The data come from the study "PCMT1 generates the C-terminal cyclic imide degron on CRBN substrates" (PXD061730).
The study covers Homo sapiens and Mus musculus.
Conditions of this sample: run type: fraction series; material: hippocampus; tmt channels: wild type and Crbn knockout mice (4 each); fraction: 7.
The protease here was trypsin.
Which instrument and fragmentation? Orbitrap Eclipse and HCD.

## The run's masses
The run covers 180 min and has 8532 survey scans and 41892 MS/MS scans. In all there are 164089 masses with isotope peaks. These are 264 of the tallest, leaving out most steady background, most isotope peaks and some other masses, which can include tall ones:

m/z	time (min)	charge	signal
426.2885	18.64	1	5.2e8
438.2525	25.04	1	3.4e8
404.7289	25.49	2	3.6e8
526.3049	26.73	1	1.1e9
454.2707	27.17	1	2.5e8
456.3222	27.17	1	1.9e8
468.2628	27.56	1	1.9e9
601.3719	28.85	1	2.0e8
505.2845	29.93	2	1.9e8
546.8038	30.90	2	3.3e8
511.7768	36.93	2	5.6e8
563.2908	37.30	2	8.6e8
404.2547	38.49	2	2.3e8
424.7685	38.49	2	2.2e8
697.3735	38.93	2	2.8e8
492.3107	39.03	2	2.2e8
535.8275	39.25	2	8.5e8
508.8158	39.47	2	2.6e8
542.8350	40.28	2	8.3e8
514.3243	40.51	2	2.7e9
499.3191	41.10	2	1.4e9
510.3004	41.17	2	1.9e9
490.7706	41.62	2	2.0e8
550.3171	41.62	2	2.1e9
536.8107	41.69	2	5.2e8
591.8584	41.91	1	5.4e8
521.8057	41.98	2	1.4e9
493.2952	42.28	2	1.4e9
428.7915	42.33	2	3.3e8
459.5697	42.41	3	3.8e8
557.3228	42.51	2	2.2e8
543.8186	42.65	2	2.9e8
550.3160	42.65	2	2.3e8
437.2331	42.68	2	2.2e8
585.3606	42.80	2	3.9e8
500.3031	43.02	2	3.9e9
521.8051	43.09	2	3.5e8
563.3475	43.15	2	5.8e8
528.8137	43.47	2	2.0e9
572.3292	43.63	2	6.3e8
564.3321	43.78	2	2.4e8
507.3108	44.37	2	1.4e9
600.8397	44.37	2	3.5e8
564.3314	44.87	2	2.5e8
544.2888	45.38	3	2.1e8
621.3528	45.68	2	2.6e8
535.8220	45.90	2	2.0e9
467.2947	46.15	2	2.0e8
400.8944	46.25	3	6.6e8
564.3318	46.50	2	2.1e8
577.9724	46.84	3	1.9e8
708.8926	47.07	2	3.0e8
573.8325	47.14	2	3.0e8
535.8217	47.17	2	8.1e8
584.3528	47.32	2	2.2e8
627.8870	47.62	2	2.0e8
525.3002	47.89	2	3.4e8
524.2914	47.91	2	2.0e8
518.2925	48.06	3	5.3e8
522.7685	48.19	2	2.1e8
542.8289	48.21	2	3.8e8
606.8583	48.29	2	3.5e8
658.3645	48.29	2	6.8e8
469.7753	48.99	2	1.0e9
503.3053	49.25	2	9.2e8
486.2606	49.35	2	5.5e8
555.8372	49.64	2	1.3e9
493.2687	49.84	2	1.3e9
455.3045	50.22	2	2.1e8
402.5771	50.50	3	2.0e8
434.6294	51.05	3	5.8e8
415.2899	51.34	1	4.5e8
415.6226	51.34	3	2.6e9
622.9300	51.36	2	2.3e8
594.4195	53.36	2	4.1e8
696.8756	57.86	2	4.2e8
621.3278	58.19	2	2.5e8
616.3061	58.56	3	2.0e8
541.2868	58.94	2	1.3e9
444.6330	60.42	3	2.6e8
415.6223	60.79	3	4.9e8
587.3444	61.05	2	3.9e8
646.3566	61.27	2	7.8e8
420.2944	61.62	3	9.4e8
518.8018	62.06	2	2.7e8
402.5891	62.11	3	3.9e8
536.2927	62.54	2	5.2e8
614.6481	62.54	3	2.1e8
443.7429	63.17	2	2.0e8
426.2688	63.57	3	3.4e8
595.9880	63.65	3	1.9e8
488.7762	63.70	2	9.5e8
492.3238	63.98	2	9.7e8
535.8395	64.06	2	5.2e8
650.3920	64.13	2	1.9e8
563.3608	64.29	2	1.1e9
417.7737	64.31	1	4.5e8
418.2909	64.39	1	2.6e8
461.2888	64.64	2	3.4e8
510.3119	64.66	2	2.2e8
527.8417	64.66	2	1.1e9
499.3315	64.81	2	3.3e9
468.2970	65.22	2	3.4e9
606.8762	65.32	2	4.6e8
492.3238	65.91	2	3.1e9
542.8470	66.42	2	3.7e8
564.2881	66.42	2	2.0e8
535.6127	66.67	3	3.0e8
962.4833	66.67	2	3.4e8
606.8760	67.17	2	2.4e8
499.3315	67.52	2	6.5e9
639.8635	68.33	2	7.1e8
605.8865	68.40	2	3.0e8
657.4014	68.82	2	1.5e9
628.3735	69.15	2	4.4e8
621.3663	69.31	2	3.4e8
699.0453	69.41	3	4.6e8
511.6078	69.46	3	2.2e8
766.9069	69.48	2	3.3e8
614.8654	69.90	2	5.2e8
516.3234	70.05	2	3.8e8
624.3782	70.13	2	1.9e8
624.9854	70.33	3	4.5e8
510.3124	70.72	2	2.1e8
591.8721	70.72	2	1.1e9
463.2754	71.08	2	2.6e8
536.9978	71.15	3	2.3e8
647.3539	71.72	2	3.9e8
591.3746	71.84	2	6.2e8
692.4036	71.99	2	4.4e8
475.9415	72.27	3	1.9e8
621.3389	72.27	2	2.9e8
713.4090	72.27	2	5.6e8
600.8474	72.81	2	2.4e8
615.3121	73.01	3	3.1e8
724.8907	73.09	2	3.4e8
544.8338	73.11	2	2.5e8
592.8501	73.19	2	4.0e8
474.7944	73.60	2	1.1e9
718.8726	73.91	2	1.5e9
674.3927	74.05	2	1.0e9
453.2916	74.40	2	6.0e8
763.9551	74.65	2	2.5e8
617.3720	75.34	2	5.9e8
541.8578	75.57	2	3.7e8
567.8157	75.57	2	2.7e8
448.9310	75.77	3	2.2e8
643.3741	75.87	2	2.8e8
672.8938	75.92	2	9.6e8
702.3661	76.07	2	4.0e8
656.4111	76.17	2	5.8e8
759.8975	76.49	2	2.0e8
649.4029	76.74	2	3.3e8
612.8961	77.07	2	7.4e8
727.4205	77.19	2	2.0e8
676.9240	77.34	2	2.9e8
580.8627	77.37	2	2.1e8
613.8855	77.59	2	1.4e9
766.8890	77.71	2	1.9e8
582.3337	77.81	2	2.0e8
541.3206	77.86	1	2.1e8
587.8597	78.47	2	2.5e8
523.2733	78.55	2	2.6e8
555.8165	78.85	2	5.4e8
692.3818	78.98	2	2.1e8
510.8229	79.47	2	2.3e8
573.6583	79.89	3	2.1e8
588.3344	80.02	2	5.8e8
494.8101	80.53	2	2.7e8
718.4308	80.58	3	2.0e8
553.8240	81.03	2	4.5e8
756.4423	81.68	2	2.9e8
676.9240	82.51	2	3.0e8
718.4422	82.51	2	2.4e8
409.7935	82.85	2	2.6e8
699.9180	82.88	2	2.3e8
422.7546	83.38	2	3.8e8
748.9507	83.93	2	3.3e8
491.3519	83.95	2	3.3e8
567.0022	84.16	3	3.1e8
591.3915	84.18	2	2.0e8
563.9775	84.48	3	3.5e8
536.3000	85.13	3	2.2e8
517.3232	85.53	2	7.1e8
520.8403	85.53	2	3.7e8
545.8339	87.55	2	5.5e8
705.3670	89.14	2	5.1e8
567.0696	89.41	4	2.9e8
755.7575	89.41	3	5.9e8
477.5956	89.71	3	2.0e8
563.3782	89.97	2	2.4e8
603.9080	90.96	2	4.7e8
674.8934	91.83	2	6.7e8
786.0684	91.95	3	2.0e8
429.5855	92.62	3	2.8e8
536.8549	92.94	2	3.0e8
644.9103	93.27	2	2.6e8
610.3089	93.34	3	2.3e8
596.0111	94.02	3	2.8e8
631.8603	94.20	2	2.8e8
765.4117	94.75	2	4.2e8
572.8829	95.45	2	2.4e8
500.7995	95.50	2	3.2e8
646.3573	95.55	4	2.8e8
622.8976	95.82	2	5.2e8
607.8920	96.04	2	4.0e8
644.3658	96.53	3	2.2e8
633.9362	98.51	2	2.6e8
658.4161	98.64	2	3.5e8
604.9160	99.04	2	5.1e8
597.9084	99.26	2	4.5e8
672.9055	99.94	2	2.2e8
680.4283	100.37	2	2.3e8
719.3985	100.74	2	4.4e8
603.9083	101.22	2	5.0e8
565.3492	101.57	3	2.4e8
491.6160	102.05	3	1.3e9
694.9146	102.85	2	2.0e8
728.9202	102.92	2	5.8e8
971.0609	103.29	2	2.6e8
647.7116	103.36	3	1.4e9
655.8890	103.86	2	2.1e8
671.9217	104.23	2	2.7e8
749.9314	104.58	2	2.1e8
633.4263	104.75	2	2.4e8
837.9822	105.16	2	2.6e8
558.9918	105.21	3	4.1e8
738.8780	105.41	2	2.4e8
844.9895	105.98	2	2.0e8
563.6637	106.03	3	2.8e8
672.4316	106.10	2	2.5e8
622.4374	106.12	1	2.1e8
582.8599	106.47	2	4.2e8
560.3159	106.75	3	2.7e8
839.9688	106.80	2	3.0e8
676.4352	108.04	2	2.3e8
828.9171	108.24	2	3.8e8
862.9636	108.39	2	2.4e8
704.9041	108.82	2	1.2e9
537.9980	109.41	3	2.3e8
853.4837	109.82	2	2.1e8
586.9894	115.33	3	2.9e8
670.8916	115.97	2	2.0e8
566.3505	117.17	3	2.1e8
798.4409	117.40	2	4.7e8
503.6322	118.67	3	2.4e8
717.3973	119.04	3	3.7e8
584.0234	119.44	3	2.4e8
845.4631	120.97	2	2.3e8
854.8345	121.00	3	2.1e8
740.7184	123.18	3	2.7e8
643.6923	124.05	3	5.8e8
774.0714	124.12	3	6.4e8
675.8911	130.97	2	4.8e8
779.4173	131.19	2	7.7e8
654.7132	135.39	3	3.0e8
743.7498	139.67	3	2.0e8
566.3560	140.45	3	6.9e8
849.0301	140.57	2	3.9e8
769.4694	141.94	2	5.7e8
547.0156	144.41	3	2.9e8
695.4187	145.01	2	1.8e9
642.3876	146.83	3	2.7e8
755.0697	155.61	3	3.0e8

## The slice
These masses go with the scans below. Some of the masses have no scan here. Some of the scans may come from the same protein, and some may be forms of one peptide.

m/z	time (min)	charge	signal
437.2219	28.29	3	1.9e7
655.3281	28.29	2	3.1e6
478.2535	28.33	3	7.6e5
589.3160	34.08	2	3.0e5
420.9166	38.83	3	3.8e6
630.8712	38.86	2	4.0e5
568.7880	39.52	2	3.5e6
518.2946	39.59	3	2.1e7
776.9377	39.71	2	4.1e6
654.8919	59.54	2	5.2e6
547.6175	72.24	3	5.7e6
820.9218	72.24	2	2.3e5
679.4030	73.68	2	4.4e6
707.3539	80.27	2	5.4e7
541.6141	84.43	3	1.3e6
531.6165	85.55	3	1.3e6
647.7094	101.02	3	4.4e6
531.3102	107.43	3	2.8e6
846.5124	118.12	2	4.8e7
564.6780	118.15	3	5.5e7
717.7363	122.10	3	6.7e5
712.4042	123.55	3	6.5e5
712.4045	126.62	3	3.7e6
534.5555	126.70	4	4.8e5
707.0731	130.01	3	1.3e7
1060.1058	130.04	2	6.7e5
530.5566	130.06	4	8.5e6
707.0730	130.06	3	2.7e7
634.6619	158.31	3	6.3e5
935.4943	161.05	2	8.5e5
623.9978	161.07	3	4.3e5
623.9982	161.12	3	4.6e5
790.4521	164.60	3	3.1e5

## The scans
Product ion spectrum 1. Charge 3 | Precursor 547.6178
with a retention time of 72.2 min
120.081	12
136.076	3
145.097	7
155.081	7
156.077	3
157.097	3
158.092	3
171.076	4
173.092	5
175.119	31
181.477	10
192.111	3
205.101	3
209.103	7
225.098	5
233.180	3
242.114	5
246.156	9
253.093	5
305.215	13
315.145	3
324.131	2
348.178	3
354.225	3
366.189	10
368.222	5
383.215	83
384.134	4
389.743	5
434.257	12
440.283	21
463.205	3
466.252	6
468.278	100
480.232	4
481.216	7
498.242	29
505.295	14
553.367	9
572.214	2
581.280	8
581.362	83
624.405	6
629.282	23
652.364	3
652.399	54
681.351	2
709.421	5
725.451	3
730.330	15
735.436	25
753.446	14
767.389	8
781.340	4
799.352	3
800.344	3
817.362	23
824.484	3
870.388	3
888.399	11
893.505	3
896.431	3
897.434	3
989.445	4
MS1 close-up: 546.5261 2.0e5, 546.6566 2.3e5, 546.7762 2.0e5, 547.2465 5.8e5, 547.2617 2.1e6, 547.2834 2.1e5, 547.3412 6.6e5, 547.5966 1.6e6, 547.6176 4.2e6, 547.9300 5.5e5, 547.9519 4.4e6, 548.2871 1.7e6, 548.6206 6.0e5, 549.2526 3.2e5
What each peak is:
  468.28 b1+
  383.22 y3+
  581.36 b2+
  652.40 b3+
  175.12 y1+
  498.24 y4+
  735.44 b4-H2O+
  817.36 y7+
  629.28 y5+
  440.28 a1+
  730.33 y6+
  753.45 b4+
  305.22 whole tag
  888.40 y8+
  366.19 y3-NH3+
  246.16 y2+
  553.37 a2+
  209.10 int(HA)
  155.08 int(AT-H2O)
  145.10 int(AT-CO)
  481.22 y4-NH3+
  624.41 a3+
  253.09 int(DH)
  225.10 int(DH-CO)
  173.09 int(AT)
  989.45 y9+
  480.23 y4-H2O+
  384.13 int(MDH)
  824.48 b5+
  799.35 y7-H2O+
  158.09 y1-NH3+
  315.15 y5++
  893.51 b6-H2O+
  192.11 y3++
  725.45 a4+
  870.39 y8-H2O+
  136.08 immonium Y
  800.34 y7-NH3+
  324.13 int(DHA)
Possible peptides:
1. [TMTpro]-YLATASTMDHAR (very high, 99%)

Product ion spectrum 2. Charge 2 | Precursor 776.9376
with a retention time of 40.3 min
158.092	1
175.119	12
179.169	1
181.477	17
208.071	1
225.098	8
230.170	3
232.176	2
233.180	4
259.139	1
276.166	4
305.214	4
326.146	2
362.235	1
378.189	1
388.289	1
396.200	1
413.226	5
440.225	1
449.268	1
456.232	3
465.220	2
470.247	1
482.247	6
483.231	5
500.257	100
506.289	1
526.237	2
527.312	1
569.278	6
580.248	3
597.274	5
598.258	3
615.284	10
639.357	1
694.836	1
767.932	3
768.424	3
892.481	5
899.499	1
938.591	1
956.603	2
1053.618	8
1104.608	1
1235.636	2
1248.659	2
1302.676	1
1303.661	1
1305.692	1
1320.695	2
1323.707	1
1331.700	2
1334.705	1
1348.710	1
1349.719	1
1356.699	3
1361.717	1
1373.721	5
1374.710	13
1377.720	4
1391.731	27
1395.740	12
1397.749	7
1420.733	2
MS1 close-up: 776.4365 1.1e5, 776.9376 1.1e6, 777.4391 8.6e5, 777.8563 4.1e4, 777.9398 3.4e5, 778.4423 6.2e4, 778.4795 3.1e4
What each peak is:
  500.26 y4+
  175.12 y1+
  615.28 y5+
  225.10 int(SH)
  1053.62 b5+
  482.25 y4-H2O+
  413.23 y3+
  597.27 y5-H2O+
  483.23 y4-NH3+
  276.17 y2+
  305.21 whole tag
  598.26 y5-NH3+
  768.42 precursor-NH3++
  767.93 precursor-H2O++
  326.15 int(SHT)
  1361.72 b8-NH3+
  259.14 y2-NH3+
  938.59 b4+
  449.27 b2+
  396.20 y3-NH3+
  639.36 b7++
  158.09 y1-NH3+
  527.31 b5++
  506.29 b3+
  362.24 b1+
  1104.61 y7+
Possible peptides:
1. [TMTpro]-GSGK[TMTpro]DSHTR (very high, 99%)

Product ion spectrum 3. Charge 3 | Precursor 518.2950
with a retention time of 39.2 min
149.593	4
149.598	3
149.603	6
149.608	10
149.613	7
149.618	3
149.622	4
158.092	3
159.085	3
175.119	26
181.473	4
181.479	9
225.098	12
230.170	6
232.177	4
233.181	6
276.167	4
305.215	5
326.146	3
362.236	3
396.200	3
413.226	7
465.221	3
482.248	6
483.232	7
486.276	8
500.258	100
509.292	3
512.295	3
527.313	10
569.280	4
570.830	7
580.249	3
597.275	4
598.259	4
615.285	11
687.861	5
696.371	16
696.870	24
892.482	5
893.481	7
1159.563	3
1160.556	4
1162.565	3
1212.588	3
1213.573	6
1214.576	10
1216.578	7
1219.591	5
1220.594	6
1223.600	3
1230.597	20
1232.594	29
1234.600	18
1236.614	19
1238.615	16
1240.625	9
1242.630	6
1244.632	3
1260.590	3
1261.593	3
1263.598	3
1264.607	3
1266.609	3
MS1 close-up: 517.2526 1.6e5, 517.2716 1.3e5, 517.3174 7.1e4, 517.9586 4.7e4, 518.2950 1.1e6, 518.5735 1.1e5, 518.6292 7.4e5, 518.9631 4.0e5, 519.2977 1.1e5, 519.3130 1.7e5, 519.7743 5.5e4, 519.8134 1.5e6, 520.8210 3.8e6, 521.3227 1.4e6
The same neutral mass as scan 2, in a different charge state. Shared peaks include scan 2's b1+, b5++, y1+, y2+, y3+, y4+ and y5+.
What each peak is:
  500.26 y4+
  175.12 y1+
  615.29 y5+
  527.31 b5++
  570.83 b6++
  413.23 y3+
  483.23 y4-NH3+
  482.25 y4-H2O+
  305.22 whole tag
  276.17 y2+
  598.26 y5-NH3+
  597.28 y5-H2O+
  396.20 y3-NH3+
  158.09 y1-NH3+
  362.24 b1+
  512.30 precursor-H2O+++
  326.15 int(SHT)
Possible peptides:
1. [TMTpro]-GSGK[TMTpro]DSHTR (very high, 99%)

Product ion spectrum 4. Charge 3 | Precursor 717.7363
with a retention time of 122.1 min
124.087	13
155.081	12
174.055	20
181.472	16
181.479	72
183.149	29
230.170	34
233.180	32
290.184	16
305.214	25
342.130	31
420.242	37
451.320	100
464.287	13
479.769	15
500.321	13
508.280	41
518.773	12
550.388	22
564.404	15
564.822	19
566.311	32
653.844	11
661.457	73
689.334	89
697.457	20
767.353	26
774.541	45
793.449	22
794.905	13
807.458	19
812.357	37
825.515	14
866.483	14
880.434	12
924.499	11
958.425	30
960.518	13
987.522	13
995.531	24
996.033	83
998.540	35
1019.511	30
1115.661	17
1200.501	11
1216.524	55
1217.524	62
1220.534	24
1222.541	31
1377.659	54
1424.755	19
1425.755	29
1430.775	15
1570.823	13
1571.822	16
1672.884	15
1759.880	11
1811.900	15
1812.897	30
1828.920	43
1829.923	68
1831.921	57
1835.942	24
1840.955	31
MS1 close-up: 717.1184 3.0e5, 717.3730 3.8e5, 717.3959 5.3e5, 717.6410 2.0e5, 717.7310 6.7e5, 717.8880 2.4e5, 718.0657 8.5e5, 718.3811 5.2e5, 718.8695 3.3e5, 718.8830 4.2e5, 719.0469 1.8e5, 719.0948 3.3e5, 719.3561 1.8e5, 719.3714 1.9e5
What each peak is:
  451.32 y1+
  689.33 b8++
  661.46 y3+
  1377.66 b8+
  774.54 y4+
  420.24 b1+
  342.13 int(PED)
  1019.51 b5-NH3+
  767.35 b3+
  305.21 whole tag
  793.45 y10-NH3++
  1115.66 y7+
  564.40 y2+
  866.48 y11++
  880.43 b4+
  518.77 b5++
Possible peptides:
1. [TMTpro]-DEW[Dioxidation]LRPEDLPIK[TMTpro] (high, 90%)

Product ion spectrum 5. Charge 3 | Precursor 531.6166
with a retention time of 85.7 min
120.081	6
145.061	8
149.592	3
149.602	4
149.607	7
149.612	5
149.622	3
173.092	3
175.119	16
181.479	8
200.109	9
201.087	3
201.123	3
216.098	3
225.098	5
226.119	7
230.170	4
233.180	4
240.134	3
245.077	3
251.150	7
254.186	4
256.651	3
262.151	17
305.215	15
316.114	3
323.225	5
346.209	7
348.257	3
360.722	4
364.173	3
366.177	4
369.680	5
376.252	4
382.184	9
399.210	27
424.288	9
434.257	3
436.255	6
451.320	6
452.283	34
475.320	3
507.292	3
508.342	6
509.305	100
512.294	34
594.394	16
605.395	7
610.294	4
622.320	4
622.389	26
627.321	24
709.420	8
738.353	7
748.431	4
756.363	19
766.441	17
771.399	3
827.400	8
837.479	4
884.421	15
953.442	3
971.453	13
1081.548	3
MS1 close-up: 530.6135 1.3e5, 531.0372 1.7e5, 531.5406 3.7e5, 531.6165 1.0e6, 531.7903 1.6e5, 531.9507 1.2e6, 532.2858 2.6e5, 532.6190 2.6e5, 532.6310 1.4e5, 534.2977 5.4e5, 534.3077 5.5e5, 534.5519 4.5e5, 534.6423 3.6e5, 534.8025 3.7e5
What each peak is:
  509.31 b2+
  512.29 y4+
  452.28 b1+
  399.21 y3+
  622.39 b3+
  627.32 y5+
  756.36 y6+
  262.15 y2+
  766.44 b5+
  594.39 a3+
  175.12 y1+
  884.42 y8+
  305.22 whole tag
  971.45 y9+
  424.29 a1+
  200.11 y3++
  382.18 y3-NH3+
  709.42 b4+
  145.06 int(SG)
  827.40 y7+
  251.15 int(IH)
  738.35 y6-H2O+
  120.08 immonium F
  369.68 y6-H2O++
  225.10 int(HS)
  748.43 b5-H2O+
  366.18 int(DIH)
  837.48 b6+
  610.29 y5-NH3+
  201.12 int(LS)
  216.10 int(SGA)
  173.09 int(AE-CO)
  316.11 int(AED)
  256.65 y4++
  1081.55 b8+
  201.09 int(AE)
  953.44 y9-H2O+
  245.08 int(ED)
Possible peptides:
1. [TMTpro]-FGLSGAEDIHSR (very high, 99%)

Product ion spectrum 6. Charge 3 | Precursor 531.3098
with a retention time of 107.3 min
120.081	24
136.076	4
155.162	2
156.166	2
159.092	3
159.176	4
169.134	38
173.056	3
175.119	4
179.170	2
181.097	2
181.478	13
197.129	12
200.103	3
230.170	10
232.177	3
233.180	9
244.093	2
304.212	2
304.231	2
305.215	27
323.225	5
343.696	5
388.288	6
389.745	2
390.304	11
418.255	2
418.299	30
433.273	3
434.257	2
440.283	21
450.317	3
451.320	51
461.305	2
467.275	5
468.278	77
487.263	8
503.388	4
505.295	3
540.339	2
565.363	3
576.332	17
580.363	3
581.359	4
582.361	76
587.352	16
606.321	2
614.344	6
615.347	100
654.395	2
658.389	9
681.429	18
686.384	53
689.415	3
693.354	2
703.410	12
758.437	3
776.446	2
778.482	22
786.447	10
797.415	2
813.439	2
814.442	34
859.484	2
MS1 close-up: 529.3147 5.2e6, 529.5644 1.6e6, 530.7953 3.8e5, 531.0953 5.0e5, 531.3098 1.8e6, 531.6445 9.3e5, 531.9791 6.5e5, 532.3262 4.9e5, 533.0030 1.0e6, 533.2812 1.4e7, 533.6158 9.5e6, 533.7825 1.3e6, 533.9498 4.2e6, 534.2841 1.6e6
What each peak is:
  615.35 b2+
  468.28 b1+
  582.36 y2+
  686.38 b3+
  451.32 y1+
  169.13 int(PV-CO)
  814.44 b4+
  305.22 whole tag
  120.08 immonium F
  778.48 y4+
  440.28 a1+
  681.43 y3+
  587.35 a2+
  197.13 int(PV)
  786.45 a4+
  658.39 a3+
  136.08 immonium Y
  200.10 int(AQ)
  797.42 b4-NH3+
  389.75 y4++
Possible peptides:
1. [TMTpro]-YFAQPVMK[TMTpro] (very high, 99%)

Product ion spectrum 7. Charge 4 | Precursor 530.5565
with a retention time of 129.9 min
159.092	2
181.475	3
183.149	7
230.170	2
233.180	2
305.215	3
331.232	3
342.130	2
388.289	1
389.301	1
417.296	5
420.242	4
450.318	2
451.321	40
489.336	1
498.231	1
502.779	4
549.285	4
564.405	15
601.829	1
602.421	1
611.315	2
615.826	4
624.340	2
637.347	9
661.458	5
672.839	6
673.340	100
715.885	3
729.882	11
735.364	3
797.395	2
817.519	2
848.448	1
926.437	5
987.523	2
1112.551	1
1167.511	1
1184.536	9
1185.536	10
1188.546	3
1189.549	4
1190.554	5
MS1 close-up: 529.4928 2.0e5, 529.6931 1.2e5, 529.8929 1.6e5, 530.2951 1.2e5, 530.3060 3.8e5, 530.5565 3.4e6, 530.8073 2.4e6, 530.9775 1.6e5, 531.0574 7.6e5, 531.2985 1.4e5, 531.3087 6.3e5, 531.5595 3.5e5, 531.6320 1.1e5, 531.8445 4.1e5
Compared with scan 4, the neutral mass is about 31.99 Da lighter. Recurring here: that scan's b1+, y1+, y2+ and y3+. Shifted by that mass, divided by the ion's charge: that scan's b3+ to 735.36, b4+ to 848.45, b5++ to 502.78, b8++ to 673.34.
What each peak is:
  673.34 b8++
  451.32 y1+
  564.41 y2+
  729.88 b9++
  661.46 y3+
  502.78 b5++
  615.83 b7++
  549.29 b2+
  420.24 b1+
  331.23 y3++
  735.36 b3+
  305.22 whole tag
  342.13 int(PED)
  987.52 b5-NH3+
  159.09 immonium W
  848.45 b4+
  498.23 int(RPED)
Possible peptides:
1. [TMTpro]-DEWLRPEDLPIK[TMTpro] (very high, 99%)

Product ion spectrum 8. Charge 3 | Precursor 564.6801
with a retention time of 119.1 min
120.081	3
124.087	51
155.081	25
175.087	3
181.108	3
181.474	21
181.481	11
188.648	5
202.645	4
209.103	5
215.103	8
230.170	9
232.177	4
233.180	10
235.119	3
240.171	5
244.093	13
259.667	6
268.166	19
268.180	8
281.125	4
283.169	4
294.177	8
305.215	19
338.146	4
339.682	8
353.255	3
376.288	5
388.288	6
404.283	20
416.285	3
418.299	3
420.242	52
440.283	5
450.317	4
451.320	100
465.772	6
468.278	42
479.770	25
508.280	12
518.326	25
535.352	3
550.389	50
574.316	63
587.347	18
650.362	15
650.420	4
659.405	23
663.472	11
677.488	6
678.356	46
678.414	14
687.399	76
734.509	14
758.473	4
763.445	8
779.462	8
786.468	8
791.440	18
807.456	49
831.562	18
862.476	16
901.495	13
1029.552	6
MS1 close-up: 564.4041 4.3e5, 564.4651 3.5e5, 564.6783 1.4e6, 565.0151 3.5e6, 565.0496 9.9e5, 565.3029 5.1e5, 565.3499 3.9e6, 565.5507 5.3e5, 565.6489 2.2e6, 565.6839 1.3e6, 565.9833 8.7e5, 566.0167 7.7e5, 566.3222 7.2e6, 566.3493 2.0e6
What each peak is:
  451.32 y1+
  687.40 b4+
  574.32 b3+
  420.24 b1+
  550.39 y2+
  659.41 a4+
  268.17 int(PGL)
  305.22 whole tag
  901.50 b6+
  663.47 y3+
  786.47 b5+
  1029.55 b7+
  758.47 a5+
Possible peptides:
1. [TMTpro]-DPGLVDQLVK[TMTpro] (very high, 99%)

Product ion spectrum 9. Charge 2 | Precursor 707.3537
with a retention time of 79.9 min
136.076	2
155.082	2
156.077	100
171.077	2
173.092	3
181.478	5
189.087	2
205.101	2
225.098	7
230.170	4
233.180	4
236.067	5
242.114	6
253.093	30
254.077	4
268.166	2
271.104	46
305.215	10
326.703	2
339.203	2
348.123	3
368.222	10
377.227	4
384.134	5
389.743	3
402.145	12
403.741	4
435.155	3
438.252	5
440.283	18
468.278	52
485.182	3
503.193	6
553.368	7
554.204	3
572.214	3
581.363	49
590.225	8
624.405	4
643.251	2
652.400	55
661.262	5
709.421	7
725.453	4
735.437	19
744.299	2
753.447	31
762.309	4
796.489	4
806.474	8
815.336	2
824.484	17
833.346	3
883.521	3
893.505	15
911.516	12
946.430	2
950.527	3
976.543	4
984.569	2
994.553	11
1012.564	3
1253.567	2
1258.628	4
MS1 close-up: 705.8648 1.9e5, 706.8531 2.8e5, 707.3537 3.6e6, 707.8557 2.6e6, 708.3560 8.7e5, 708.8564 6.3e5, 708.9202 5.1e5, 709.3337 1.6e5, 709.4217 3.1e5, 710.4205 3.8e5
Relative to scan 1, the neutral mass is about 227.14 Da lighter. Recurring here: scan 1's b1+, b2+, b3+, b4+ and b5+. Moved by the same mass: that scan's y3+ to 156.08 (y1+ here), y4+ to 271.10 (y2+ here), y5+ to 402.15 (y3+ here), y6+ to 503.19 (y4+ here), y7+ to 590.23 (y5+ here).
What each peak is:
  156.08 y1+
  652.40 b3+
  468.28 b1+
  581.36 b2+
  271.10 y2+
  753.45 b4+
  253.09 y2-H2O+
  735.44 b4-H2O+
  440.28 a1+
  824.48 b5+
  893.51 b6-H2O+
  911.52 b6+
  402.15 y3+
  994.55 b7-H2O+
  305.22 whole tag
  590.23 y5+
  806.47 b5-H2O+
  553.37 a2+
  503.19 y4+
  661.26 y6+
  384.13 y3-H2O+
  1258.63 b9+
  725.45 a4+
  762.31 y7+
  796.49 a5+
  624.41 a3+
  572.21 y5-H2O+
  173.09 int(AT)
  833.35 y8+
  883.52 a6+
  1012.56 b7+
  485.18 y4-H2O+
  435.16 int(STMD)
  348.12 int(TMD)
  171.08 int(ST-H2O)
  744.30 y7-H2O+
  946.43 y9+
  984.57 a7+
  155.08 int(AT-H2O)
  189.09 int(ST)
  643.25 y6-H2O+
  136.08 immonium Y
  815.34 y8-H2O+
Possible peptides:
1. [TMTpro]-YLATASTMDH (very high, 99%)

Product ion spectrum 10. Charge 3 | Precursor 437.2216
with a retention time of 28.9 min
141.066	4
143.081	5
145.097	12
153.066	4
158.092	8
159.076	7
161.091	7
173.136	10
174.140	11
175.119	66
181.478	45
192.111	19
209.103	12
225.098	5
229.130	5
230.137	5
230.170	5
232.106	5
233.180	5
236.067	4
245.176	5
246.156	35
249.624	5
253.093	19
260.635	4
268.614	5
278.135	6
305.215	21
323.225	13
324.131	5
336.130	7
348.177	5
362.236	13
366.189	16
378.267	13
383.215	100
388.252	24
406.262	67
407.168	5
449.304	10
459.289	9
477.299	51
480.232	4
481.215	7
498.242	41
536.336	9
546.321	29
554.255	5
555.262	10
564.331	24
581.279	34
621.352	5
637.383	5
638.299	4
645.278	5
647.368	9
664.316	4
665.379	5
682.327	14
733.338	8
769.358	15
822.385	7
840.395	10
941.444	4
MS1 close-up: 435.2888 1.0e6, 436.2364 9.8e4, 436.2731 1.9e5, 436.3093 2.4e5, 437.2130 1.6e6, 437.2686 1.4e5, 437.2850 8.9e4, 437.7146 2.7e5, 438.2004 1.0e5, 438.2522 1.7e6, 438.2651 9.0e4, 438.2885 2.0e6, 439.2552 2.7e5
Compared with scan 1, this peptide measures about 331.19 Da lighter. Recurring here: scan 1's y1+, y2+, y3+, y3++ and y4+.
What each peak is:
  383.22 y3+
  406.26 b1+
  175.12 y1+
  477.30 b2+
  498.24 y4+
  246.16 y2+
  581.28 y5-CH4SO+
  546.32 b3-H2O+
  564.33 b3+
  305.22 whole tag
  192.11 y3++
  253.09 int(DH)
  366.19 y3-NH3+
  769.36 y7-CH4SO+
  682.33 y6-CH4SO+
  378.27 a1+
  209.10 int(HA)
  449.30 a2+
  840.40 y8-CH4SO+
  536.34 a3+
  459.29 b2-H2O+
  647.37 b4-H2O+
  158.09 y1-NH3+
  481.22 y4-NH3+
  159.08 int(AS)
  225.10 int(DH-CO)
  637.38 a4+
  645.28 y5+
  249.62 y4++
  324.13 int(DHA)
  665.38 b4+
  229.13 y2-NH3+
  141.07 int(AS-H2O)
  480.23 y4-H2O+
Possible peptides:
1. [TMTpro]-TASTM[Oxidation]DHAR (very high, 99%)

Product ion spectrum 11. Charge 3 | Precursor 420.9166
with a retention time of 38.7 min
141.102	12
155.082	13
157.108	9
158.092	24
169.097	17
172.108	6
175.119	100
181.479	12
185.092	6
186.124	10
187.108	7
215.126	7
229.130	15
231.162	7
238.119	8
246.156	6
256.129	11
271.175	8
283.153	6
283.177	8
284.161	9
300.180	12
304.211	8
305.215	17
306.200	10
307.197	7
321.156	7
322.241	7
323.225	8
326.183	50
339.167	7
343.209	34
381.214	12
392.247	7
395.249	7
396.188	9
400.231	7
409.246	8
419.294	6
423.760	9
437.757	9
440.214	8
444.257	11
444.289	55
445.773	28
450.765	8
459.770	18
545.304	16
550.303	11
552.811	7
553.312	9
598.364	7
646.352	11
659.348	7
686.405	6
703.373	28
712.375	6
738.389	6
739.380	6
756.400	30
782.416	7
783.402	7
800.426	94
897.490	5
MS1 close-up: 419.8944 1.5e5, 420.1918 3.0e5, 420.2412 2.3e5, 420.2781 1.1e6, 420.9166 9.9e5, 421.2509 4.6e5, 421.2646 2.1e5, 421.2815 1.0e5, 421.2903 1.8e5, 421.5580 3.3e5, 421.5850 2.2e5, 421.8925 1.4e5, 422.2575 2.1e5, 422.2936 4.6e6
What each peak is:
  175.12 y1+
  800.43 y8+
  326.18 y3-NH3+
  343.21 y3+
  703.37 y7+
  158.09 y1-NH3+
  459.77 b6++
  169.10 int(PA)
  305.22 whole tag
  545.30 y5+
  229.13 y2-NH3+
  155.08 int(PG)
  141.10 int(PA-CO)
  444.26 y4+
  256.13 int(PGT)
  646.35 y6+
  157.11 y1-H2O+
  450.77 b6-H2O++
  271.18 b2-NH3++
  238.12 int(PGT-H2O)
  409.25 b5++
  598.36 b3-NH3+
  782.42 y8-H2O+
  231.16 b1++
  783.40 y8-NH3+
  172.11 y3++
  246.16 y2+
Possible peptides:
1. [TMTpro]-RPGTTTPAR (very high, 99%)

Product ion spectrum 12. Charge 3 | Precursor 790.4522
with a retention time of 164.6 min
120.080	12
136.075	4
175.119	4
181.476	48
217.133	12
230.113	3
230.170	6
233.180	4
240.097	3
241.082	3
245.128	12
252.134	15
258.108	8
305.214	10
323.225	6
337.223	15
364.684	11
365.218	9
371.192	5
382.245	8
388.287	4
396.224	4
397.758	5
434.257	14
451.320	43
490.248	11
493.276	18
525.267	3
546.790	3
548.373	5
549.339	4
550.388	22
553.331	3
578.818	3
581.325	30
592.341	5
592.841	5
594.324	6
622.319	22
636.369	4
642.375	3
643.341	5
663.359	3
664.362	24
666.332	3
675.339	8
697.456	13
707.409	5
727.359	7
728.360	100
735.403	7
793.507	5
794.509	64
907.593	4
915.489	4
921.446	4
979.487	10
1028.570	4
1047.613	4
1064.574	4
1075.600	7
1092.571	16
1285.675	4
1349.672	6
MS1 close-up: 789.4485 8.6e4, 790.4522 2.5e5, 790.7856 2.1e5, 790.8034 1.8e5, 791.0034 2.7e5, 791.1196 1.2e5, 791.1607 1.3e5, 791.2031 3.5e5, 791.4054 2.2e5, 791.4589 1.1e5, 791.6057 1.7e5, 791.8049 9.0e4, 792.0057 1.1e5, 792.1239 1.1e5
What each peak is:
  728.36 b3+
  794.51 y4+
  451.32 y1+
  581.33 b2+
  664.36 b3-CH4SO+
  550.39 y2+
  622.32 int(PPGLQE)
  493.28 int(PPGLQ)
  1092.57 b7+
  252.13 int(PPG)
  434.26 b1+
  697.46 y3+
  217.13 int(PF-CO)
  245.13 int(PF)
  120.08 immonium F
  979.49 b6+
  305.21 whole tag
  365.22 int(PPGL)
  258.11 int(QE)
  1349.67 b9+
  371.19 int(LQE)
  397.76 y4++
  1028.57 b7-CH4SO+
  907.59 y5+
  1285.68 b9-CH4SO+
  915.49 b6-CH4SO+
  1064.57 a7+
  396.22 int(PGLQ)
  230.11 int(QE-CO)
  525.27 int(PGLQE)
  240.10 int(QE-H2O)
  553.33 a2+
Possible peptides:
1. [TMTpro]-EFM[Oxidation]PPGLQELIPFVK[TMTpro] (very high, 99%)

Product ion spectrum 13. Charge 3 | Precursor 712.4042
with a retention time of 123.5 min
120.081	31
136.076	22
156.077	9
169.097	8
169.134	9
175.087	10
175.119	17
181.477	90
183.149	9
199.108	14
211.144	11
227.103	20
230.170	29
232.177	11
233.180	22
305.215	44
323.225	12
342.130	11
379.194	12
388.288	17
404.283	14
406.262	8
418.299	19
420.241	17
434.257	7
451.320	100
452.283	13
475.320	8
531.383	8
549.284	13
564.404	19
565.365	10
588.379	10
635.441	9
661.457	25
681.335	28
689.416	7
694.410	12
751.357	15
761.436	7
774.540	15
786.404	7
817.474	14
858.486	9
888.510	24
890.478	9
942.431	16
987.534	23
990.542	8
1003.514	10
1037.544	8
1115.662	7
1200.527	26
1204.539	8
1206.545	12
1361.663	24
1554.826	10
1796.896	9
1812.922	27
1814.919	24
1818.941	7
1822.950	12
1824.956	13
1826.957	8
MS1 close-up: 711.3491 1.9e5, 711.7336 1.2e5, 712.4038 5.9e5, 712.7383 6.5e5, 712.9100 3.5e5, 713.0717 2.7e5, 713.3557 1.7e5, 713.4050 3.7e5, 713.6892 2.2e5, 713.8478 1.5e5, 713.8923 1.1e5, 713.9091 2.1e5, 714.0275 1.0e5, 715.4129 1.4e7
Relative to scan 7, the neutral mass is about 15.99 Da heavier. Recurring here: that scan's b1+, b2+, y1+, y2+ and y3+. Moved by the same mass, divided by the ion's charge: that scan's b3+ to 751.36, b8++ to 681.34.
What each peak is:
  451.32 y1+
  305.22 whole tag
  681.34 b8++
  661.46 y3+
  1361.66 b8+
  564.40 y2+
  420.24 b1+
  751.36 b3+
  774.54 y4+
  549.28 b2+
  342.13 int(PED)
  1003.51 b5-NH3+
  858.49 y11++
  786.40 b10++
  1115.66 y7+
Possible peptides:
1. [TMTpro]-DEW[Oxidation]LRPEDLPIK[TMTpro] (high, 90%)

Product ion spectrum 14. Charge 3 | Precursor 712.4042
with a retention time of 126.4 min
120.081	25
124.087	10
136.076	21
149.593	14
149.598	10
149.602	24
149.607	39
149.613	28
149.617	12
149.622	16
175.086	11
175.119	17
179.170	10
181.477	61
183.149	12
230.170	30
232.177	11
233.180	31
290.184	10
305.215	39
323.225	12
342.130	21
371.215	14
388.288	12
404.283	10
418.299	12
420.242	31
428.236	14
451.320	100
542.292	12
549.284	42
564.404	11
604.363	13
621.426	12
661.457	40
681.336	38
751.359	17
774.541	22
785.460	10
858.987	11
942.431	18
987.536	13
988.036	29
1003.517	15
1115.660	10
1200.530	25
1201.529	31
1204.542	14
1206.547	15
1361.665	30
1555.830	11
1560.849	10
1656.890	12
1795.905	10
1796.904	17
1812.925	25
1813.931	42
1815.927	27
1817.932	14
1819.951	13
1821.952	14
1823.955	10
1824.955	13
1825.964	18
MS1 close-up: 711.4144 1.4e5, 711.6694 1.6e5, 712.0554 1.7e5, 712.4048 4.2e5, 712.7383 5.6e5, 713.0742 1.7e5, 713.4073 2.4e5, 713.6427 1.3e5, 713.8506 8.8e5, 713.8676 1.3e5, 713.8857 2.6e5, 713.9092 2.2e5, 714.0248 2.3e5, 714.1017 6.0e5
Same precursor as scan 13, but 3 min later. Recurring here: scan 13's b3+, b8+, b8++, y1+, y2+, y3+, y4+ and y7+.
What each peak is:
  451.32 y1+
  549.28 b2+
  661.46 y3+
  305.22 whole tag
  681.34 b8++
  420.24 b1+
  1361.67 b8+
  774.54 y4+
  342.13 int(PED)
  751.36 b3+
  1003.52 b5-NH3+
  564.40 y2+
  1115.66 y7+
Possible peptides:
1. [TMTpro]-DEW[Oxidation]LRPEDLPIK[TMTpro] (high, 90%)

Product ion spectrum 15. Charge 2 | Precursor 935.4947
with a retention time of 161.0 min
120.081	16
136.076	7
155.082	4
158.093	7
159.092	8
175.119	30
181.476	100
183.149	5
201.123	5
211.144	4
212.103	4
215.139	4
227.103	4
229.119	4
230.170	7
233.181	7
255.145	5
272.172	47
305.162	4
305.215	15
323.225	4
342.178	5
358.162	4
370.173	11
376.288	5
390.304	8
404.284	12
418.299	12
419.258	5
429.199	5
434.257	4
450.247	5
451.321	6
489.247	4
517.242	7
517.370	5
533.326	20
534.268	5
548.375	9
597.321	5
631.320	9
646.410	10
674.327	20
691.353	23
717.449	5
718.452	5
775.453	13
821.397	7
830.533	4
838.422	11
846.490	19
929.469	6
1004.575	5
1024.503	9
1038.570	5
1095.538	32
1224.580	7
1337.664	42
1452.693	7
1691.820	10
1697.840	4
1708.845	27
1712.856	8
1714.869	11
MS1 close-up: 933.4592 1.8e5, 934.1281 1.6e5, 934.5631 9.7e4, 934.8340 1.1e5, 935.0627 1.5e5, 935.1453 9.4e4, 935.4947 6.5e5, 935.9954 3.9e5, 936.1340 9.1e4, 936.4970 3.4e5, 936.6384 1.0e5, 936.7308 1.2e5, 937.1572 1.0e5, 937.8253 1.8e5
What each peak is:
  1337.66 y12+
  1095.54 y10+
  175.12 y1+
  691.35 y7+
  533.33 b2+
  674.33 y7-NH3+
  846.49 b5+
  120.08 immonium F
  305.22 whole tag
  775.45 b4+
  418.30 b1+
  838.42 y8+
  370.17 int(PGSGA)
  646.41 b3+
  1024.50 y9+
  390.30 a1+
  159.09 immonium W
  1452.69 y13+
  517.24 int(PGSGAF)
  1224.58 y11+
  821.40 y8-NH3+
  158.09 y1-NH3+
  201.12 int(DL-CO)
  429.20 int(DLEA)
  450.25 y4+
  358.16 int(DLE)
  305.16 y2-NH3+
  229.12 int(DL)
  155.08 int(PG)
Possible peptides:
1. [TMTpro]-LDLEAWFPGSGAFR (very high, 99%)

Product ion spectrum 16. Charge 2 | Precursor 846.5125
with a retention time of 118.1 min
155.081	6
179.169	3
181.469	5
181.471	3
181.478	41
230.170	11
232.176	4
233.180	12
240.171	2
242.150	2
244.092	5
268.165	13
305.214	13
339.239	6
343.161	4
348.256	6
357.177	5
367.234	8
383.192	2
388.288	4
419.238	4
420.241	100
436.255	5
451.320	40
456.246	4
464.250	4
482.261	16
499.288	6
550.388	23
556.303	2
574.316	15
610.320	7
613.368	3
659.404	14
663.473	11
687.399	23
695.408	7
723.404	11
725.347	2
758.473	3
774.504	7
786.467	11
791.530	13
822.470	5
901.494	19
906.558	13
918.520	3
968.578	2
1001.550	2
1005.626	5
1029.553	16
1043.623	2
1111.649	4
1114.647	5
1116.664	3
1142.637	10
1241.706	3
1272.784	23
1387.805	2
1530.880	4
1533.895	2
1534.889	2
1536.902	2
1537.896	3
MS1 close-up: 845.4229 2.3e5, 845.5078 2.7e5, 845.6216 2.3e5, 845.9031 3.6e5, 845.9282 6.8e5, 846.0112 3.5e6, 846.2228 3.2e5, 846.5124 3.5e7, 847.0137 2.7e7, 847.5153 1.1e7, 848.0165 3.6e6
The same neutral mass as scan 8, at another charge. The peaks in common include scan 8's b3+, b4+, b5+, b6+, b7+, y1+, y2+ and y3+.
What each peak is:
  420.24 b1+
  451.32 y1+
  550.39 y2+
  687.40 b4+
  1272.78 y9+
  901.49 b6+
  482.26 int(PGLVD)
  1029.55 b7+
  574.32 b3+
  659.40 a4+
  791.53 y4+
  268.17 int(PGL)
  305.21 whole tag
  906.56 y5+
  786.47 b5+
  663.47 y3+
  1142.64 b8+
  367.23 int(PGLV)
  774.50 y4-NH3+
  610.32 int(PGLVDQ)
  155.08 int(PG)
  499.29 b2-H2O+
  244.09 int(DQ)
  1114.65 a8+
  1005.63 y6+
  357.18 int(DQL)
  343.16 int(VDQ)
  456.25 int(LVDQ)
  758.47 a5+
  1241.71 b9+
  556.30 b3-H2O+
  242.15 int(QL)
Possible peptides:
1. [TMTpro]-DPGLVDQLVK[TMTpro] (very high, 99%)

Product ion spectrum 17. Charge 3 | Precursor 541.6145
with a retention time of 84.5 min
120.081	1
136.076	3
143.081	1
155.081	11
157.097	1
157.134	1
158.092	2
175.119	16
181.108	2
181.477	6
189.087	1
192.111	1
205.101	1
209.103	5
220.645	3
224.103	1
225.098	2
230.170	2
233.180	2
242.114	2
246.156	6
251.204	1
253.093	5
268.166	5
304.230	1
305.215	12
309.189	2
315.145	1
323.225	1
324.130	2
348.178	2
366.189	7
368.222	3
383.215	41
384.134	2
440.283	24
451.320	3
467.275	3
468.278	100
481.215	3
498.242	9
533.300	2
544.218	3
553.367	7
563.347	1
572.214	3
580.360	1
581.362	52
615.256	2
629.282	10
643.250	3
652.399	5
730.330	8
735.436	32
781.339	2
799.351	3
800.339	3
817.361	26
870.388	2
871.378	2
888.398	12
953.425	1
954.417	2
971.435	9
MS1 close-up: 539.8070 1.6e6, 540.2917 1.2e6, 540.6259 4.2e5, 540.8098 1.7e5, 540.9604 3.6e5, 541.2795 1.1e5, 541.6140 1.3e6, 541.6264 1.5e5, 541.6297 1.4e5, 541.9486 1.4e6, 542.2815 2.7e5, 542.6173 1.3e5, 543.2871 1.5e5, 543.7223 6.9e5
Relative to scan 1, this peptide measures about 18.01 Da lighter. Shared peaks include that scan's y3+, y3++, y4+, y5+, y5++, y6+, y7+ and y8+. Shifted by that mass: that scan's b4+ to 735.44, y9+ to 971.44.
What each peak is:
  468.28 b1+
  581.36 b2+
  383.22 y3+
  735.44 b4+
  817.36 y7+
  440.28 a1+
  175.12 y1+
  888.40 y8+
  305.22 whole tag
  155.08 int(AT[Dehydrated])
  629.28 y5+
  498.24 y4+
  971.44 y9+
  730.33 y6+
  366.19 y3-NH3+
  553.37 a2+
  246.16 y2+
  209.10 int(HA)
  652.40 b3+
  268.17 int(LAT[Dehydrated])
  253.09 int(DH)
  800.34 y7-NH3+
  799.35 y7-H2O+
  481.22 y4-NH3+
  136.08 immonium Y
  870.39 y8-H2O+
  225.10 int(DH-CO)
  158.09 y1-NH3+
  384.13 int(MDH)
  871.38 y8-NH3+
  181.11 int(HA-CO)
  324.13 int(DHA)
  242.11 int(T[Dehydrated]AS)
  954.42 y9-NH3+
  953.43 y9-H2O+
  315.15 y5++
  192.11 y3++
  189.09 int(ST)
  563.35 b2-H2O+
  224.10 int(T[Dehydrated]AS-H2O)
Possible peptides:
1. [TMTpro]-YLAT[Dehydrated]ASTMDHAR (high, 90%)

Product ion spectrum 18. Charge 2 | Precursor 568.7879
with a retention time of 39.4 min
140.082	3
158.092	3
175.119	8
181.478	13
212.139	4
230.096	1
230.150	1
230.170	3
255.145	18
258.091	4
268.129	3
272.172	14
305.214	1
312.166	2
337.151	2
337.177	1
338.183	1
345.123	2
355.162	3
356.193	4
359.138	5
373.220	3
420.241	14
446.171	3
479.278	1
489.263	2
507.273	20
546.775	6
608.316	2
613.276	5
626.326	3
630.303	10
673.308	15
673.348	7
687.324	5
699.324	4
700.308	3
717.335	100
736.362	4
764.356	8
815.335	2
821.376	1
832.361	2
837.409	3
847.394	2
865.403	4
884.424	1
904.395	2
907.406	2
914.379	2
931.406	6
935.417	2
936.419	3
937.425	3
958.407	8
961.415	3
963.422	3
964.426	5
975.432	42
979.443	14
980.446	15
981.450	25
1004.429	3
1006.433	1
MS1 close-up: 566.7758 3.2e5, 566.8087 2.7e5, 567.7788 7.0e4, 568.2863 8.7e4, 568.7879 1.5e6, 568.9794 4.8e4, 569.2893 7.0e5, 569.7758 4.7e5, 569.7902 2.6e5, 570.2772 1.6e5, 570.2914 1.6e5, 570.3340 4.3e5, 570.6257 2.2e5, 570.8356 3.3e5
What each peak is:
  717.34 y6+
  507.27 b2+
  255.15 y2-NH3+
  420.24 b1+
  272.17 y2+
  630.30 y5+
  764.36 b4+
  175.12 y1+
  613.28 y5-NH3+
  359.14 int(PC[Carbamidomethyl]T)
  258.09 int(PC[Carbamidomethyl])
  736.36 a4+
  865.40 b5+
  699.32 y6-H2O+
  356.19 y3-NH3+
  700.31 y6-NH3+
  837.41 a5+
  373.22 y3+
  446.17 int(SPC[Carbamidomethyl]T)
  158.09 y1-NH3+
  489.26 b2-H2O+
  847.39 b5-H2O+
  345.12 int(SPC[Carbamidomethyl])
  479.28 a2+
  305.21 whole tag
  230.10 int(PC[Carbamidomethyl]-CO)
Possible peptides:
1. [TMTpro]-DSPC[Carbamidomethyl]TPR (very high, 99%)

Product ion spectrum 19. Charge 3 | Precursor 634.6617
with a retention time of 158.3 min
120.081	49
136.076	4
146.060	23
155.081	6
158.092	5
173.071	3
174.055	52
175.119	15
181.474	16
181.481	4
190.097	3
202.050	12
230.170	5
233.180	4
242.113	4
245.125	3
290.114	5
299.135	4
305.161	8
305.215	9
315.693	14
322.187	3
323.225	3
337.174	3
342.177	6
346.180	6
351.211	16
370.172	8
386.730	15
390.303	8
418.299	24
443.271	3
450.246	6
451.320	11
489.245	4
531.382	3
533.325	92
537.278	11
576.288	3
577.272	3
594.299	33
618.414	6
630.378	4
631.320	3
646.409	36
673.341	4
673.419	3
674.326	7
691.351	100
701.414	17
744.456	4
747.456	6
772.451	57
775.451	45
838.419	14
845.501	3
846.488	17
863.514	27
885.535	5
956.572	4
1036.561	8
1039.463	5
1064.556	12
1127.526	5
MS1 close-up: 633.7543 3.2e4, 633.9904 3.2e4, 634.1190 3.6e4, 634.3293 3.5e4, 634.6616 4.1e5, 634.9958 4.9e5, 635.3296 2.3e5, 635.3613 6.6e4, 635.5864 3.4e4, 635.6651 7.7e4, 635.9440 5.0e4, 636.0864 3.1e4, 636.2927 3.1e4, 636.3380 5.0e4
Compared with scan 15, the neutral mass is about 31.99 Da heavier. Recurring here: scan 15's b2+, b3+, b4+, b5+, y1+, y4+, y7+ and y8+. Moved by the same mass: scan 15's y10+ to 1127.53.
What each peak is:
  691.35 y7+
  533.33 b2+
  120.08 immonium F
  775.45 b4+
  646.41 b3+
  594.30 y6+
  418.30 b1+
  846.49 b5+
  175.12 y1+
  838.42 y8+
  1064.56 b6+
  537.28 y5+
  305.22 whole tag
  305.16 y2-NH3+
  370.17 int(PGSGA)
  1036.56 a6+
  390.30 a1+
  674.33 y7-NH3+
  346.18 y7++
  747.46 a4+
  155.08 int(PG)
  618.41 a3+
  450.25 y4+
  1127.53 y10+
  1039.46 y9-NH3+
  158.09 y1-NH3+
  290.11 int(AW[Dioxidation])
  242.11 int(PGS)
  299.14 int(PGSG)
  673.34 y7-H2O+
  322.19 y2+
  337.17 y7-H2O++
  576.29 y6-H2O+
  577.27 y6-NH3+
Possible peptides:
1. [TMTpro]-LDLEAW[Dioxidation]FPGSGAFR (high, 90%)

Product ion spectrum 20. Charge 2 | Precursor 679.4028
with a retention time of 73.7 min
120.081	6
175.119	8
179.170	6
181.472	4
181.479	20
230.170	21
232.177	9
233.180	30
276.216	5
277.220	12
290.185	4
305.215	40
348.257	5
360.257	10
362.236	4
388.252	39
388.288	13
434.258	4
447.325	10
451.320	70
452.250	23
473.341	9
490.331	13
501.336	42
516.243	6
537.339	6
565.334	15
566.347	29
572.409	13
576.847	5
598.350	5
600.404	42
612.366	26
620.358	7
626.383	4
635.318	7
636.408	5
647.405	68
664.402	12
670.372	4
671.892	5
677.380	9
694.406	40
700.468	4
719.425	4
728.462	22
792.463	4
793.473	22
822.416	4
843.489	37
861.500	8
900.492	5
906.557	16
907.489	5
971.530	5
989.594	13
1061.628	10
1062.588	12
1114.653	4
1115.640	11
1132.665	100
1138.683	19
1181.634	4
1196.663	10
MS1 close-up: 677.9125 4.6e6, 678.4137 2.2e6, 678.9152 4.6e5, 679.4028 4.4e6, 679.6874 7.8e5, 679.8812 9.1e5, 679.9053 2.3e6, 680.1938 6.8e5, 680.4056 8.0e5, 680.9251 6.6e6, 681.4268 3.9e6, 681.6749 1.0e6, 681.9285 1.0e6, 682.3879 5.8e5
What each peak is: -
Possible peptides: none found

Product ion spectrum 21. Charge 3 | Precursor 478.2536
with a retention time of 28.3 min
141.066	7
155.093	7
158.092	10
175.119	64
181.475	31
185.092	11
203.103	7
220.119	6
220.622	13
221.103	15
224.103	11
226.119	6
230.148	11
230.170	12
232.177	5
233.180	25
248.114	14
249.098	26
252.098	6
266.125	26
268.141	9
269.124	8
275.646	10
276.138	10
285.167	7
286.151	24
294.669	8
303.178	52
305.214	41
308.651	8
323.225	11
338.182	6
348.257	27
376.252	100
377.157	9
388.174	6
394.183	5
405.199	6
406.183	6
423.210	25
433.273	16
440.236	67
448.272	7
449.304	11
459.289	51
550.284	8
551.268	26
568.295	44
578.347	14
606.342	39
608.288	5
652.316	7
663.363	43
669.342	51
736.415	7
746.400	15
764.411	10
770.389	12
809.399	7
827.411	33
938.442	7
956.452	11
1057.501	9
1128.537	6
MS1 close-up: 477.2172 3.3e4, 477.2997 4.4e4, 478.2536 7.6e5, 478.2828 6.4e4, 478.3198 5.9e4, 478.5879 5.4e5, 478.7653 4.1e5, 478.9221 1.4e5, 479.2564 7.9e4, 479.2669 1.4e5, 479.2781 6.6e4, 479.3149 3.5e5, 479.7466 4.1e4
What each peak is:
  376.25 b1+
  440.24 y3+
  175.12 y1+
  303.18 y2+
  459.29 b2-H2O+
  669.34 y5+
  568.30 y4+
  663.36 b4+
  305.21 whole tag
  606.34 b3+
  827.41 y7+
  348.26 a1+
  551.27 y4-NH3+
  266.13 int(QH)
  423.21 y3-NH3+
  286.15 y2-NH3+
  746.40 b5-H2O+
  578.35 a3+
  220.62 y3++
  770.39 y6+
  449.30 a2+
  185.09 int(TT-H2O)
  956.45 y8+
  764.41 b5+
  158.09 y1-NH3+
  276.14 y4-NH3++
  1057.50 y9+
  550.28 y4-H2O+
  203.10 int(TT)
  736.42 a5+
  652.32 y5-NH3+
  938.44 y8-H2O+
  809.40 y7-H2O+
  285.17 y2-H2O+
  405.20 y7-H2O++
  394.18 int(QHQ)
Possible peptides:
1. [TMTpro]-ATEGTTQHQR (very high, 99%)

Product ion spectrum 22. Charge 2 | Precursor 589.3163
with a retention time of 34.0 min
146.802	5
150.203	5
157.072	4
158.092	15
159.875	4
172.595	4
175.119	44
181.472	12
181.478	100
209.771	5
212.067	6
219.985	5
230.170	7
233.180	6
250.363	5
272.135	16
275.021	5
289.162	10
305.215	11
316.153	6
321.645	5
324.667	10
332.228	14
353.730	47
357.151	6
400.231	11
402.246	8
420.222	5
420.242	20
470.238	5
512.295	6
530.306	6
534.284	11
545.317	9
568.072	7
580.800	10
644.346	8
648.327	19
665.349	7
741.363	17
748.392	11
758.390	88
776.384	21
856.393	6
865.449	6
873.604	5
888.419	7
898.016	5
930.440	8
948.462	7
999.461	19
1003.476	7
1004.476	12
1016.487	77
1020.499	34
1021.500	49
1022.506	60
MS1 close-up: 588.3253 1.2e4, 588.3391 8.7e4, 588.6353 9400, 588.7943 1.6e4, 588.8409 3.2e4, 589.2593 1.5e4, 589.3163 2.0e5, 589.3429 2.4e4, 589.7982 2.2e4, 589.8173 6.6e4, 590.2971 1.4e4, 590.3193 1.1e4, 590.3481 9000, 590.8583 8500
What each peak is:
  758.39 y6+
  175.12 y1+
  776.38 b4+
  420.24 b1+
  648.33 b3+
  741.36 y6-NH3+
  272.14 y2-NH3+
  158.09 y1-NH3+
  748.39 a4+
  534.28 b2+
  305.22 whole tag
  580.80 precursor-NH3++
  289.16 y2+
  402.25 y3+
  644.35 y5+
  357.15 int(NNQ)
  530.31 y4+
  512.30 y4-H2O+
  470.24 int(NNQI)
Possible peptides:
1. [TMTpro]-DNNQINR (very high, 99%)

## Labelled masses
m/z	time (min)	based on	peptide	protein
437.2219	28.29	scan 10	[TMTpro]-TASTM[Oxidation]DHAR	Mbp
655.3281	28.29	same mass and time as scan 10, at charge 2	[TMTpro]-TASTM[Oxidation]DHAR	Mbp
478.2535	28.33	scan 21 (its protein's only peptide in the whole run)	[TMTpro]-ATEGTTQHQR	Polrmt (rests on one peptide)
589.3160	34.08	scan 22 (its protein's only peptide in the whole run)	[TMTpro]-DNNQINR	Cacna1d (rests on one peptide)
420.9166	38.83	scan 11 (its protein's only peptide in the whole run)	[TMTpro]-RPGTTTPAR	Atat1 (rests on one peptide)
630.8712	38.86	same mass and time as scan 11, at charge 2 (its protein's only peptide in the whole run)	[TMTpro]-RPGTTTPAR	Atat1 (rests on one peptide)
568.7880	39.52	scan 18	[TMTpro]-DSPC[Carbamidomethyl]TPR	RPTOR
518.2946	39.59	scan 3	[TMTpro]-GSGK[TMTpro]DSHTR	Mbp
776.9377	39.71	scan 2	[TMTpro]-GSGK[TMTpro]DSHTR	Mbp
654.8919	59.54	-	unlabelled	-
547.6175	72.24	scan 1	[TMTpro]-YLATASTMDHAR	Mbp
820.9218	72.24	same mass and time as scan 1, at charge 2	[TMTpro]-YLATASTMDHAR	Mbp
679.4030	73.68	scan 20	unlabelled	-
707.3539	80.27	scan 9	[TMTpro]-YLATASTMDH	Mbp
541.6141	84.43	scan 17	[TMTpro]-YLAT[Dehydrated]ASTMDHAR	Mbp
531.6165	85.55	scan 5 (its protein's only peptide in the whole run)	[TMTpro]-FGLSGAEDIHSR	Paxx (rests on one peptide)
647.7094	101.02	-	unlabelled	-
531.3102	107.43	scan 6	[TMTpro]-YFAQPVMK[TMTpro]	RPTOR
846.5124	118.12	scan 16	[TMTpro]-DPGLVDQLVK[TMTpro]	Sars1
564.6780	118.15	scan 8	[TMTpro]-DPGLVDQLVK[TMTpro]	Sars1
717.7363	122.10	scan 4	[TMTpro]-DEW[Dioxidation]LRPEDLPIK[TMTpro]	Sars1
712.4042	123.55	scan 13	[TMTpro]-DEW[Oxidation]LRPEDLPIK[TMTpro]	Sars1
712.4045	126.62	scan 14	[TMTpro]-DEW[Oxidation]LRPEDLPIK[TMTpro]	Sars1
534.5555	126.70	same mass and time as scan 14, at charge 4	[TMTpro]-DEW[Oxidation]LRPEDLPIK[TMTpro]	Sars1
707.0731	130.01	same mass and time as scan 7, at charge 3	[TMTpro]-DEWLRPEDLPIK[TMTpro]	Sars1
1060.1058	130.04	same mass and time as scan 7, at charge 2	[TMTpro]-DEWLRPEDLPIK[TMTpro]	Sars1
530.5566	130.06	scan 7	[TMTpro]-DEWLRPEDLPIK[TMTpro]	Sars1
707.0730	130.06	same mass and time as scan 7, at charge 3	[TMTpro]-DEWLRPEDLPIK[TMTpro]	Sars1
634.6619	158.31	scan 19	[TMTpro]-LDLEAW[Dioxidation]FPGSGAFR	Sars1
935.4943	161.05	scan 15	[TMTpro]-LDLEAWFPGSGAFR	Sars1
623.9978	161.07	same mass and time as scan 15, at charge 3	[TMTpro]-LDLEAWFPGSGAFR	Sars1
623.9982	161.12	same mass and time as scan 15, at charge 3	[TMTpro]-LDLEAWFPGSGAFR	Sars1
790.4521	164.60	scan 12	[TMTpro]-EFM[Oxidation]PPGLQELIPFVK[TMTpro]	Sars1

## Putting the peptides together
- Scans 1, 2, 3, 9, 10 and 17: 4 peptides of Myelin basic protein (Mbp, P04370). These scans cover residues 146-157 and 187-195 of its 250 residues.
- Scans 4, 7, 8, 12, 13, 14, 15, 16 and 19: 4 peptides of Serine--tRNA ligase, cytoplasmic (Sars1, P26638). These scans cover residues 29-38, 282-293, 377-390 and 458-472 of its 512 residues.
- Scans 6 and 18: 2 peptides of Regulatory-associated protein of mTOR (RPTOR, Q8N122, Homo sapiens). These scans cover residues 710-716 and 966-973 of its 1335 residues.